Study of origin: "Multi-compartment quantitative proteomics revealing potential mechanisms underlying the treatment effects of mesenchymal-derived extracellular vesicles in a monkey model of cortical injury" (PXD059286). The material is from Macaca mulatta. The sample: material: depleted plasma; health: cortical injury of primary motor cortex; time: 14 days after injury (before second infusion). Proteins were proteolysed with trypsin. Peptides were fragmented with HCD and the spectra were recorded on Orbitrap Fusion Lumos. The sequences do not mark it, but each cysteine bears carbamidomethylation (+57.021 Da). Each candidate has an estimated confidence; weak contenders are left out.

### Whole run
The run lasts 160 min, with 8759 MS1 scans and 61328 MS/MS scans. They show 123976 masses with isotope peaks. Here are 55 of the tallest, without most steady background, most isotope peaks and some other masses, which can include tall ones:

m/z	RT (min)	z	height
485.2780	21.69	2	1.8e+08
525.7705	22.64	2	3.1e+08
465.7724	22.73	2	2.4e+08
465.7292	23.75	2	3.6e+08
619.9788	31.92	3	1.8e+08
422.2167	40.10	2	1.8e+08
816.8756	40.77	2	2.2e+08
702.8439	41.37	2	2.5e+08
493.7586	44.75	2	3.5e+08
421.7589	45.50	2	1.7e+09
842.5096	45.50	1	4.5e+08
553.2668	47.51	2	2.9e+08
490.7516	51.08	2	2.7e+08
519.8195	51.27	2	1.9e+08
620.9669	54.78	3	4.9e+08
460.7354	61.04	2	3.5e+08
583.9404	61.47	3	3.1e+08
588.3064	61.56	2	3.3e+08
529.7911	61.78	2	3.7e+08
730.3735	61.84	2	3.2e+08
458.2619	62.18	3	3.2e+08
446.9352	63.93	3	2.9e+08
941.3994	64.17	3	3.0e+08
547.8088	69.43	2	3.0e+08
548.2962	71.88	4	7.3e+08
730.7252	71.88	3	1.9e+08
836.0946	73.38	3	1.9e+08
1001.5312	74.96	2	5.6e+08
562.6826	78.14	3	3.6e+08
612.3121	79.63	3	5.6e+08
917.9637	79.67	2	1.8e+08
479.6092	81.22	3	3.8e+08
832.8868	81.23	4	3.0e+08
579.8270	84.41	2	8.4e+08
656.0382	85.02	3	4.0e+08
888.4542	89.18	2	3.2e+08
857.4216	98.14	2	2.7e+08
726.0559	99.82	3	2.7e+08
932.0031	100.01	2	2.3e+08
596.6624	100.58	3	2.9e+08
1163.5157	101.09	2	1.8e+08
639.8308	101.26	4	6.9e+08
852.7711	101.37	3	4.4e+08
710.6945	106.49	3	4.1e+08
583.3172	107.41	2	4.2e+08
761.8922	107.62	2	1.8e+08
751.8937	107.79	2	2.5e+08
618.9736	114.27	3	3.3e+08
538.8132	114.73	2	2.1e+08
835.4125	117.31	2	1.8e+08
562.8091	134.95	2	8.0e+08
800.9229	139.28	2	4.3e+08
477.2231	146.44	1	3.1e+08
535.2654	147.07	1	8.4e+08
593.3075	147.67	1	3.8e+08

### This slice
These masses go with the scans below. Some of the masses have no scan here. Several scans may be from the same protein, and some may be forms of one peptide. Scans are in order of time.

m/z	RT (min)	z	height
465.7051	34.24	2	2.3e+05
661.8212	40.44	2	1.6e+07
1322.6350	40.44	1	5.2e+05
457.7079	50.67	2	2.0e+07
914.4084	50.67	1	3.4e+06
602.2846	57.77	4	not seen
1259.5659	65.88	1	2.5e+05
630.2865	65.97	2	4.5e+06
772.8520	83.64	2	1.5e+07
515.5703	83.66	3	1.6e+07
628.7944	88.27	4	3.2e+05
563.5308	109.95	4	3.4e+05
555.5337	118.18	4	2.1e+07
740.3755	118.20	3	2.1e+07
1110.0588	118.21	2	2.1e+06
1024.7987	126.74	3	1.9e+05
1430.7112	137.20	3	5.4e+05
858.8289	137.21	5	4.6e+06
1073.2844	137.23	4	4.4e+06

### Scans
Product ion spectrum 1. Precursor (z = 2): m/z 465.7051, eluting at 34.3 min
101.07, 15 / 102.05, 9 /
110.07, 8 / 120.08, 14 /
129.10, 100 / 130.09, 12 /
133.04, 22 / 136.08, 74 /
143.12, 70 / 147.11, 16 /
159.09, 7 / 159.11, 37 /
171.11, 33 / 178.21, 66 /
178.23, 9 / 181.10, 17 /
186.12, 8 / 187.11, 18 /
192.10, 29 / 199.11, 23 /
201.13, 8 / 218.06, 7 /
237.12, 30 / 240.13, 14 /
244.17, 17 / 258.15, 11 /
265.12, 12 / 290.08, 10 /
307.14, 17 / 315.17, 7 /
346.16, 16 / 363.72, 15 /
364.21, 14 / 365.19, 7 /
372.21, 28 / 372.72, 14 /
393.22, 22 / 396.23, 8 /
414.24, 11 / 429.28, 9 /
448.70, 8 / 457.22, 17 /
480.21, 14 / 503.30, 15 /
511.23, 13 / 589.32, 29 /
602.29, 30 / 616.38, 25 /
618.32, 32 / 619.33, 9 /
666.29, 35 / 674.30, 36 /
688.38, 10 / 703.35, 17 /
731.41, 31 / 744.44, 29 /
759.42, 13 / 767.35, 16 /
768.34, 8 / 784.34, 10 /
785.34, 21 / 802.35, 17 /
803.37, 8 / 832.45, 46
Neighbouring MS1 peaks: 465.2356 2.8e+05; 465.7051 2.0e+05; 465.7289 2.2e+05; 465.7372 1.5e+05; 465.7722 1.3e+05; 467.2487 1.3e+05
ID: YTWDM(+15.99)AK 0.99
Peak identities: y1-H2O (129.10) | y1-NH3 (130.09) | Imm-Y (136.08) | y1 (147.11) | Imm-W (159.09) | y2-NH3 (201.13) | a2 (237.12) | b2 (265.12) | y3 (365.19) | y4 (480.21) | y5-CH4SO (602.29) | y5 (666.29) | y6-CH4SO (703.35) | y6 (767.35)
Probable co-eluting peptide: AVGDKLPECEAVCGKPK/4 at m/z 465.24, with b2 (171.11) | y2 (244.17) | y4 (429.28) | y5 (589.32) | y6 (688.38) | y7 (759.42)

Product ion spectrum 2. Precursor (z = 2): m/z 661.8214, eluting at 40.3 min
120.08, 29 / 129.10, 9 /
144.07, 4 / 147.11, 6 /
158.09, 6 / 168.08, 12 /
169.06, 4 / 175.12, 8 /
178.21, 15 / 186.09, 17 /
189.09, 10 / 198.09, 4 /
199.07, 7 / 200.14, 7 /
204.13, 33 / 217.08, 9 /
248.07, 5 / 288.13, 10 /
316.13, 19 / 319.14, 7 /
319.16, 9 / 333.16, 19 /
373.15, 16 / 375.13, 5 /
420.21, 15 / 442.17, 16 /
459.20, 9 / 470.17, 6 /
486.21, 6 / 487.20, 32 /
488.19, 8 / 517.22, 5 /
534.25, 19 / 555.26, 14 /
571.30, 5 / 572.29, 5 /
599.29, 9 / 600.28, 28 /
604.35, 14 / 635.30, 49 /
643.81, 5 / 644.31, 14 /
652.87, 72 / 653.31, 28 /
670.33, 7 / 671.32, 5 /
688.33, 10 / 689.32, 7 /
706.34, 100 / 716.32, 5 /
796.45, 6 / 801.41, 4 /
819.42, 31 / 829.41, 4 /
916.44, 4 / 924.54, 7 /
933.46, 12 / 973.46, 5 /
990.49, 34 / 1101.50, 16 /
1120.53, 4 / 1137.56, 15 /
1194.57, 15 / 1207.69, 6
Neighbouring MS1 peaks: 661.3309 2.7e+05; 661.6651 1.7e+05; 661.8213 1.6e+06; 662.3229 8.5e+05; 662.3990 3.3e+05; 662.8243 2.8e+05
ID: QGFGNIATNTDGK 0.99
Peak identities: Imm-F (120.08) | y1-H2O (129.10) | y1 (147.11) | a2 (158.09) | b2-H2O (168.08) | b2-NH3 (169.06) | b2 (186.09) | int. TD-CO (189.09) | int. TD-H2O (199.07) | y2 (204.13) | int. TD (217.08) | b3-NH3 (316.13) | int. FGN (319.14) | y3 (319.16) | b3 (333.16) | b4-NH3 (373.15) | y4 (420.21) | b5-H2O (486.21) | b5-NH3 (487.20) | y5-NH3 (517.22) | y5 (534.25) | b6-H2O (599.29) | b6-NH3 (600.28) | y6 (635.30) | prec-NH3^2 (653.31) | b7-H2O (670.33) | b7-NH3 (671.32) | y7-NH3 (689.32) | y7 (706.34) | y8-H2O (801.41) | y8 (819.42) | y9-NH3 (916.44) | y9 (933.46) | y10-NH3 (973.46) | y10 (990.49) | b11-H2O (1101.50) | y11-NH3 (1120.53) | y11 (1137.56) | y12 (1194.57)

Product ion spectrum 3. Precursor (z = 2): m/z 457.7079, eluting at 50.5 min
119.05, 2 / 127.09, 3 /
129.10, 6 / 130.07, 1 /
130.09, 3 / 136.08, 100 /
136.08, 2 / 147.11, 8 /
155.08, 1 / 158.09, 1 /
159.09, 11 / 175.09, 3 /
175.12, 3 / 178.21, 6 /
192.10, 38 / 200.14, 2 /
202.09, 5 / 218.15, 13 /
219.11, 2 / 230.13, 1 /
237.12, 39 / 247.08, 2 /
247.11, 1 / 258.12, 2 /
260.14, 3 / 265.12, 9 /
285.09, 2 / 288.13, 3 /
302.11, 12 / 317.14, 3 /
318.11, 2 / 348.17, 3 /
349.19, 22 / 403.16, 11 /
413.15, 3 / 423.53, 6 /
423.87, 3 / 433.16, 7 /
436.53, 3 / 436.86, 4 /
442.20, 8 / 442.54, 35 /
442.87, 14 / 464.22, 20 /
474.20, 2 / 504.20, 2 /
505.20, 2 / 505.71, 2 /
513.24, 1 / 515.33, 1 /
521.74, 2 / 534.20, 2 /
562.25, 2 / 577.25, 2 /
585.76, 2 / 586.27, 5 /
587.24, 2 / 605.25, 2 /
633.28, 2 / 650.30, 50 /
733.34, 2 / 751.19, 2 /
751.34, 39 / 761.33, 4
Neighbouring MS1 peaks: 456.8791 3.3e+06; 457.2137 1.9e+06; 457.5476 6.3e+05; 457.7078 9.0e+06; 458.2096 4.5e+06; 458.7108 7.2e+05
Relative to scan 1, this peptide measures about 15.99 Da lighter. Shared peaks include that scan's b2 and y1. Moved by the same mass: that scan's y3 to 349.19, y4 to 464.22, y5 to 650.30, y6 to 751.34.
ID: YTWDMAK 0.99
Peak identities: y1-H2O (129.10) | y1-NH3 (130.09) | Imm-Y (136.08) | y1 (147.11) | Imm-W (159.09) | y2-H2O (200.14) | y2 (218.15) | a2 (237.12) | int. DM (247.08) | b2-H2O (247.11) | int. TW-CO (260.14) | b2 (265.12) | int. TW (288.13) | int. WD (302.11) | y5-NH3^2 (317.14) | int. DMA (318.11) | y3 (349.19) | int. TWD (403.16) | int. WDM (433.16) | y4 (464.22) | int. TWDM (534.20) | y5-NH3 (633.28) | y5 (650.30) | y6-H2O (733.34) | y6 (751.34)

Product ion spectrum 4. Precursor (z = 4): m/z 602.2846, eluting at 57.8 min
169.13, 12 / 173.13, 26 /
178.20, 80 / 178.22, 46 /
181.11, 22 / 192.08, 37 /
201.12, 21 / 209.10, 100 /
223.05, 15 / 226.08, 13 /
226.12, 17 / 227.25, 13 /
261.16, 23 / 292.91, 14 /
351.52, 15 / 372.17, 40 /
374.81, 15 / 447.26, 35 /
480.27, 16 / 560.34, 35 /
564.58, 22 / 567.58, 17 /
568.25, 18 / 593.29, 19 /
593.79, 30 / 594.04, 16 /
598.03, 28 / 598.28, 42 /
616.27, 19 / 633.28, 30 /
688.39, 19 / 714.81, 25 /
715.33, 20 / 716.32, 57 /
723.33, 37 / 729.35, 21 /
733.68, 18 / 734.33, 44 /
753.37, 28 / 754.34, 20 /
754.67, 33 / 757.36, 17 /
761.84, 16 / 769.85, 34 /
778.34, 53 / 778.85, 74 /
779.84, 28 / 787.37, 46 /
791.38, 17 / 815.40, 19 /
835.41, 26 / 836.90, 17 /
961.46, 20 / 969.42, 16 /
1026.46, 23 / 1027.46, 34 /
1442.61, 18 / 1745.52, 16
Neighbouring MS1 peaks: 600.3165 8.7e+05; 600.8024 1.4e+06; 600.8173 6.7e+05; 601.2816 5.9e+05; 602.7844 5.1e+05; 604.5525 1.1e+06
ID: AHYGGFTVQNEANKYQISVNK, carrying a calcium ion in place of two protons (+37.947 Da) at an undetermined site 0.90
Peak identities: int. TV-CO (173.13) | a2 (181.11) | int. TV (201.12) | b2 (209.10) | y2 (261.16) | b3 (372.17) | y4 (447.26) | y5 (560.34) | prec-NH3^4 (598.03) | prec-NH3^4 13C (598.28) | b16^3 (616.27) | b6 (633.28) | y6 (688.39) | y12-NH3^2 (714.81) | b7-H2O (716.32) | y12^2 (723.33) | b7 (734.33) | b14^2 (778.34) | y13-NH3^2 (778.85) | y13^2 (787.37) | b8-H2O (815.40) | y14^2 (836.90) | b9 (961.46)

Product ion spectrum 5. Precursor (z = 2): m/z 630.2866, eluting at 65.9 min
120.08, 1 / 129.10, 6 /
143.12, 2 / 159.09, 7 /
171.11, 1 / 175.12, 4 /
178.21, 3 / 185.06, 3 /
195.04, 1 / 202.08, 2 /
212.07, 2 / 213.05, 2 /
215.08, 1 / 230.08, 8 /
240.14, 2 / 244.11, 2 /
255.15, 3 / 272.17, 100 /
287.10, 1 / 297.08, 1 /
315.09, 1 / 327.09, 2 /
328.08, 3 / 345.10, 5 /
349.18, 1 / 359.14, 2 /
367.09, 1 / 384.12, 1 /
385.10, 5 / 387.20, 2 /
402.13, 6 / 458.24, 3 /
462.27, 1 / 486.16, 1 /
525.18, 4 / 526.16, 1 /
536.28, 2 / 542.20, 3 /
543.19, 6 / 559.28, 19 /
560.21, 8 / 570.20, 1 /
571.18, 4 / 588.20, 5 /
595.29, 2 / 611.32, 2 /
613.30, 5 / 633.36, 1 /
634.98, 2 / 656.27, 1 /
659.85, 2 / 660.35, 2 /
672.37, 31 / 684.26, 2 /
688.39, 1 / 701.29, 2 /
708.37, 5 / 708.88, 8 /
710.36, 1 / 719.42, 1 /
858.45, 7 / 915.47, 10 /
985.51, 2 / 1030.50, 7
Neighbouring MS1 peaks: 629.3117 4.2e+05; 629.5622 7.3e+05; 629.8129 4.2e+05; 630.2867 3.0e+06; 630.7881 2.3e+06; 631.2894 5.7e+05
ID: DNDGWLTADPR 0.99
Peak identities: Imm-W (159.09) | y1 (175.12) | a2 (202.08) | b2-H2O (212.07) | b2-NH3 (213.05) | b2 (230.08) | int. GW (244.11) | y2-NH3 (255.15) | y2 (272.17) | int. NDG (287.10) | b3-H2O (327.09) | b3-NH3 (328.08) | b3 (345.10) | int. DGW (359.14) | b4-H2O (384.12) | b4-NH3 (385.10) | y3 (387.20) | b4 (402.13) | y4 (458.24) | y5 (559.28) | a5 (560.21) | b5-H2O (570.20) | b5-NH3 (571.18) | b5 (588.20) | y6 (672.37) | b6-NH3 (684.26) | b6 (701.29) | y7 (858.45) | y8 (915.47) | y9 (1030.50)

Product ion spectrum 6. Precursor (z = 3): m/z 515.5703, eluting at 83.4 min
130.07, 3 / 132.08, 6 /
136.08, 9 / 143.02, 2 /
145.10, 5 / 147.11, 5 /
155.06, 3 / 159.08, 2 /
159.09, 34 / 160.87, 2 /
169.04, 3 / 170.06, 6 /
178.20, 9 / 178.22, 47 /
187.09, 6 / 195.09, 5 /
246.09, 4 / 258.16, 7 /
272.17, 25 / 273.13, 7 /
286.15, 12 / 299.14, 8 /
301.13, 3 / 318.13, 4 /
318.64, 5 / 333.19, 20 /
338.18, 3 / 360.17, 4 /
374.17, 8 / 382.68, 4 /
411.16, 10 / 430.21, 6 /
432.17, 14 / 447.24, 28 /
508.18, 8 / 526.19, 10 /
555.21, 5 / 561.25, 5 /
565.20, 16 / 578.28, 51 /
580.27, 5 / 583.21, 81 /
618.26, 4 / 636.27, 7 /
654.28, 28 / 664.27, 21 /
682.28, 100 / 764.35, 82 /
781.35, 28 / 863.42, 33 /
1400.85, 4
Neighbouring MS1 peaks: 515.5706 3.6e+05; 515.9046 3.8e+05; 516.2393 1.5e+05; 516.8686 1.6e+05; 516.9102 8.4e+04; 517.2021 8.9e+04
ID: HGTDDGVVWMNWK 0.99
Peak identities: y1 (147.11) | Imm-W (159.09) | b2 (195.09) | int. MN (246.09) | int. VW-CO (258.16) | int. NW-CO (273.13) | int. VW (286.15) | int. NW (301.13) | int. WM (318.13) | y2 (333.19) | y5-NH3^2 (374.17) | y5^2 (382.68) | b4 (411.16) | y3-NH3 (430.21) | int. WMN (432.17) | y3 (447.24) | b5 (526.19) | a6 (555.21) | y4-NH3 (561.25) | b6-H2O (565.20) | y4 (578.28) | b6 (583.21) | a7 (654.28) | b7-H2O (664.27) | b7 (682.28) | y5 (764.35) | b8 (781.35) | y6 (863.42)

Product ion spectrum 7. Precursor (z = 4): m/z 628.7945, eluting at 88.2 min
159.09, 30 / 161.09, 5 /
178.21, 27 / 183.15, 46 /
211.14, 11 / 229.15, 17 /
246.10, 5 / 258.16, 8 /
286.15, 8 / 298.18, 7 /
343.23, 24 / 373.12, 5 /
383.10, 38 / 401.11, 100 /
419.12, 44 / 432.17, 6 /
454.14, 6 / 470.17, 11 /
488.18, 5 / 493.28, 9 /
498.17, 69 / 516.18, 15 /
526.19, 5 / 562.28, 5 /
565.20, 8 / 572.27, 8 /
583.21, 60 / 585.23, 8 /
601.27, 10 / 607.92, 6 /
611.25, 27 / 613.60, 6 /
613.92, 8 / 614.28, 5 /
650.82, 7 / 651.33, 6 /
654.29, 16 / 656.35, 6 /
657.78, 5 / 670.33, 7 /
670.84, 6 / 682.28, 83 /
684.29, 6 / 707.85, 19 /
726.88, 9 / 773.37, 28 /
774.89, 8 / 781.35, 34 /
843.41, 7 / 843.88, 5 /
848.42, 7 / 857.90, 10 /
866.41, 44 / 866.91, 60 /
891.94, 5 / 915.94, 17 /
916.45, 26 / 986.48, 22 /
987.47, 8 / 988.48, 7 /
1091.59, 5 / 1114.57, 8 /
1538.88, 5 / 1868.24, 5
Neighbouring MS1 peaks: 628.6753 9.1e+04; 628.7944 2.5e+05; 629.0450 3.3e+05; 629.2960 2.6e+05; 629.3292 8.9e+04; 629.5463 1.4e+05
Compared with scan 6, this peptide measures about 967.46 Da heavier. Recurring here: that scan's b5, b6, b7 and b8. Shifted by that mass, divided by the ion's charge: scan 6's y1 to 1114.57 (y9 here), y5^2 to 866.41 (y13^2 here).
ID: HGTDDGVVWMNWKGSWYSMKK 0.99
Peak identities: Imm-W (159.09) | y4 (493.28) | b5 (526.19) | b6-H2O (565.20) | b6 (583.21) | a7 (654.29) | y5 (656.35) | b7 (682.28) | y11^2 (707.85) | y12^2 (773.37) | b8 (781.35) | y13-NH3^2 (857.90) | y13^2 (866.41) | y13^2 13C (866.91) | y14^2 (915.94) | y14^2 13C (916.45) | y8 (986.48) | y9 (1114.57)

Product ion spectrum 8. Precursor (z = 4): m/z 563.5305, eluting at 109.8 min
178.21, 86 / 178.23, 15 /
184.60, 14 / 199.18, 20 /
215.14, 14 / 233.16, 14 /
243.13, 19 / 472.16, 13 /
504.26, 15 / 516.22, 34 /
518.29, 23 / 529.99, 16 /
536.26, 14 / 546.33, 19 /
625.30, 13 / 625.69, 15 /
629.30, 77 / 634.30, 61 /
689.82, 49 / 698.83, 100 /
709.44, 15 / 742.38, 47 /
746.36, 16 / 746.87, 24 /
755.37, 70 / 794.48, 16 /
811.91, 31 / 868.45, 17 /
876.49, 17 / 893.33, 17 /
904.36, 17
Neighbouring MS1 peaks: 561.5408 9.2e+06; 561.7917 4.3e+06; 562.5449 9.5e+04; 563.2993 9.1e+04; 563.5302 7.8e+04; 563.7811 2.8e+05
ID: MGPTELLIEM(+15.99)EDW(+15.99)KGDKVK 0.40
Peak identities: int. EL-CO (215.14) | int. EL (243.13) | b5 (516.22) | y5 (546.33) | y10-H2O^2 (625.30) | b6 (629.30) | y10^2 (634.30) | y11-H2O^2 (689.82) | y11^2 (698.83) | b7 (742.38) | y12-H2O^2 (746.36) | y12^2 (755.37) | y13^2 (811.91) | y14^2 (868.45) | y7 (876.49)

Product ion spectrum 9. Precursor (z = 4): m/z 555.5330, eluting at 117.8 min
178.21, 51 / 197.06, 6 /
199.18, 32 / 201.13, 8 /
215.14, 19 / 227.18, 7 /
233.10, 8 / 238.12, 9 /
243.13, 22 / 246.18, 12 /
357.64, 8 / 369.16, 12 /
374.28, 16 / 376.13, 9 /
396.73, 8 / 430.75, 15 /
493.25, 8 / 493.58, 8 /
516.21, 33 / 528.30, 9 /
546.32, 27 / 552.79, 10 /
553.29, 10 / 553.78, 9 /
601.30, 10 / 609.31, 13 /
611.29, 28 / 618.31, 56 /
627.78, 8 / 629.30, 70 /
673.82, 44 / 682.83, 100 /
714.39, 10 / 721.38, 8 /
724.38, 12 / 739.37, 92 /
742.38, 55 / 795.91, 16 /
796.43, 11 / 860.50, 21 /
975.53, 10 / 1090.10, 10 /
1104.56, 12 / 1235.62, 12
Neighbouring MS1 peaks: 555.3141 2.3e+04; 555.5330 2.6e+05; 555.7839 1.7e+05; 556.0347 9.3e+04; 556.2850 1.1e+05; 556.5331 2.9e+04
ID: MGPTELLIEMEDWKGDKVK 0.99
Peak identities: int. LL-CO (199.18) | int. EL-CO (215.14) | int. LL (227.18) | int. EL (243.13) | y2 (246.18) | b4-H2O (369.16) | y3 (374.28) | y7^2 (430.75) | y12^3 (493.25) | y12^3 13C (493.58) | b5 (516.21) | y5 (546.32) | y9^2 (552.79) | y9^2 13C (553.29) | a6 (601.30) | b6-H2O (611.29) | y10^2 (618.31) | b6 (629.30) | y11-H2O^2 (673.82) | y11^2 (682.83) | a7 (714.39) | y12^2 (739.37) | b7 (742.38) | y13^2 (795.91) | y7 (860.50) | y8 (975.53) | y9 (1104.56) | y10 (1235.62)

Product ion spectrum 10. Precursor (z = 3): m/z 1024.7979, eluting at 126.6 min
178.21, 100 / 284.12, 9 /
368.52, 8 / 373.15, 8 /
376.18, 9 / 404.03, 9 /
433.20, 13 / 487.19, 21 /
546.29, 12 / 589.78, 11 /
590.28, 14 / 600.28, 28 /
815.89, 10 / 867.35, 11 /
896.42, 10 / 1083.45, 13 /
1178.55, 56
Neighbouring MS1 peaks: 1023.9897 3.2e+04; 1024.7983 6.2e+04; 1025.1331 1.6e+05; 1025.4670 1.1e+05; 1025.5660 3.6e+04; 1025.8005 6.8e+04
ID: (-17.03)-QGFGNIATNTDGKNYCGLPGEYWLGNDK 0.90
Peak identities: int. PGE (284.12) | b4 (373.15) | y3 (376.18) | y4 (433.20) | b5 (487.19) | y5 (546.29) | y10^2 (589.78) | y10^2 13C (590.28) | b6 (600.28) | y10 (1178.55)

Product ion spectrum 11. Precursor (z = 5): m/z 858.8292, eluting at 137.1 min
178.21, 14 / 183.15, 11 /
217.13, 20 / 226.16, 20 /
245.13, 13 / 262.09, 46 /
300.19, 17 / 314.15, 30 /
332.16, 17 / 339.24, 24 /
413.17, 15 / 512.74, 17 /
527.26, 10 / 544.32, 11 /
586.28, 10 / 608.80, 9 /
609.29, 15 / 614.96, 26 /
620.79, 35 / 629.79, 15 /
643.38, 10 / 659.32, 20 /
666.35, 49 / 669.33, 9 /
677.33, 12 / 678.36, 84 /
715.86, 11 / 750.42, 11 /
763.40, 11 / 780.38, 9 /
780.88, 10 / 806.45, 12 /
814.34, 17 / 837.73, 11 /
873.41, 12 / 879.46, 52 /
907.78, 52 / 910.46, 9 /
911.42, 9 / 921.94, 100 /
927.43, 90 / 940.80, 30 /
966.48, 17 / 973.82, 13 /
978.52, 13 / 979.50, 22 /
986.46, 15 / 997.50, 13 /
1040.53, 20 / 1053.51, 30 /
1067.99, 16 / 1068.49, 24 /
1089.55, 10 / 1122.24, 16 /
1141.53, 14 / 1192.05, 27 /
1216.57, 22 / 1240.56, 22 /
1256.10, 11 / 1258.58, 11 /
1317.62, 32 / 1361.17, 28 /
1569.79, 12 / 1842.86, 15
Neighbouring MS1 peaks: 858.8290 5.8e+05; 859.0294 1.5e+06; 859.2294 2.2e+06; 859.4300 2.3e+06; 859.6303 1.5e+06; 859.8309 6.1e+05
ID: TCPKPDDLPFSIVVPLKTFYEPGEEITYSCKPGYVSR 0.99
Peak identities: int. PF-CO (217.13) | int. PK (226.16) | int. PF (245.13) | b2 (262.09) | int. SIV (300.19) | int. PFS-H2O (314.15) | int. PFS (332.16) | int. PLK (339.24) | int. EPGE (413.17) | b9^2 (512.74) | y9^2 (527.26) | int. PFSIV (544.32) | b10^2 (586.28) | y10^2 (608.80) | y16^3 (614.96) | b11-H2O^2 (620.79) | b11^2 (629.79) | int. PFSIVV (643.38) | y11^2 (659.32) | int. PKPDDL (666.35) | b12-H2O^2 (677.33) | y6 (678.36) | y12^2 (715.86) | int. PLKTFY (750.42) | y13^2 (780.38) | y13^2 13C (780.88) | y7 (806.45) | b7 (814.34) | y21^3 (837.73) | y15^2 (873.41) | y23^3 (907.78) | y16^2 (921.94) | b8 (927.43) | y24^3 (940.80) | y8 (966.48) | y25^3 (973.82) | y17^2 (986.46) | y27^3 (1040.53) | y9 (1053.51) | y18^2 (1067.99) | y18^2 13C (1068.49) | y28^3 (1089.55) | y19^2 (1141.53) | y20^2 (1192.05) | y10 (1216.57) | b11-H2O (1240.56) | y21^2 (1256.10) | b11 (1258.58) | y11 (1317.62) | y23^2 (1361.17) | b14 (1569.79) | y16 (1842.86)

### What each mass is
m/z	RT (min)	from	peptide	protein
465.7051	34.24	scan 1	YTWDM(+15.99)AK	FGB
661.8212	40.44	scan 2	QGFGNIATNTDGK	FGB
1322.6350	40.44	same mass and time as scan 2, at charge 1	QGFGNIATNTDGK	FGB
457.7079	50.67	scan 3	YTWDMAK	FGB
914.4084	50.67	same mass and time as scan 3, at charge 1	YTWDMAK	FGB
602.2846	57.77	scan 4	AHYGGFTVQNEANKYQISVNK with a calcium ion in place of two protons (+37.947 Da) (unlocalised)	FGB
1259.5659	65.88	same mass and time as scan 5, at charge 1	DNDGWLTADPR	FGB
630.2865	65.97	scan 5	DNDGWLTADPR	FGB
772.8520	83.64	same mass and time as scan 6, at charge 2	HGTDDGVVWMNWK	FGB
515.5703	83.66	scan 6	HGTDDGVVWMNWK	FGB
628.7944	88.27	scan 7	HGTDDGVVWMNWKGSWYSMKK	FGB
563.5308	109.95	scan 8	MGPTELLIEM(+15.99)EDW(+15.99)KGDKVK (only a guess)	FGB, if the peptide is right
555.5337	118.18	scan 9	MGPTELLIEMEDWKGDKVK	FGB
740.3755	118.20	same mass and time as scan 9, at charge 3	MGPTELLIEMEDWKGDKVK	FGB
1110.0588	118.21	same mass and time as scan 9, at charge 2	MGPTELLIEMEDWKGDKVK	FGB
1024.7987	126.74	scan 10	(-17.03)-QGFGNIATNTDGKNYCGLPGEYWLGNDK	FGB
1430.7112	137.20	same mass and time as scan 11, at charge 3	TCPKPDDLPFSIVVPLKTFYEPGEEITYSCKPGYVSR	Beta-2-glycoprotein 1 (G7NJA8)
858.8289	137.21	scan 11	TCPKPDDLPFSIVVPLKTFYEPGEEITYSCKPGYVSR	Beta-2-glycoprotein 1 (G7NJA8)
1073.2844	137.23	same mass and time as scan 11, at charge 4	TCPKPDDLPFSIVVPLKTFYEPGEEITYSCKPGYVSR	Beta-2-glycoprotein 1 (G7NJA8)

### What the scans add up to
- Scans 1, 2, 3, 4, 5, 6, 7, 9 and 10: 8 peptides of Fibrinogen beta chain (FGB, F6UZ87). These scans cover residues 301-328, 335-374, 411-421 and 452-479 of its 491 residues. Scan 8 may belong here too.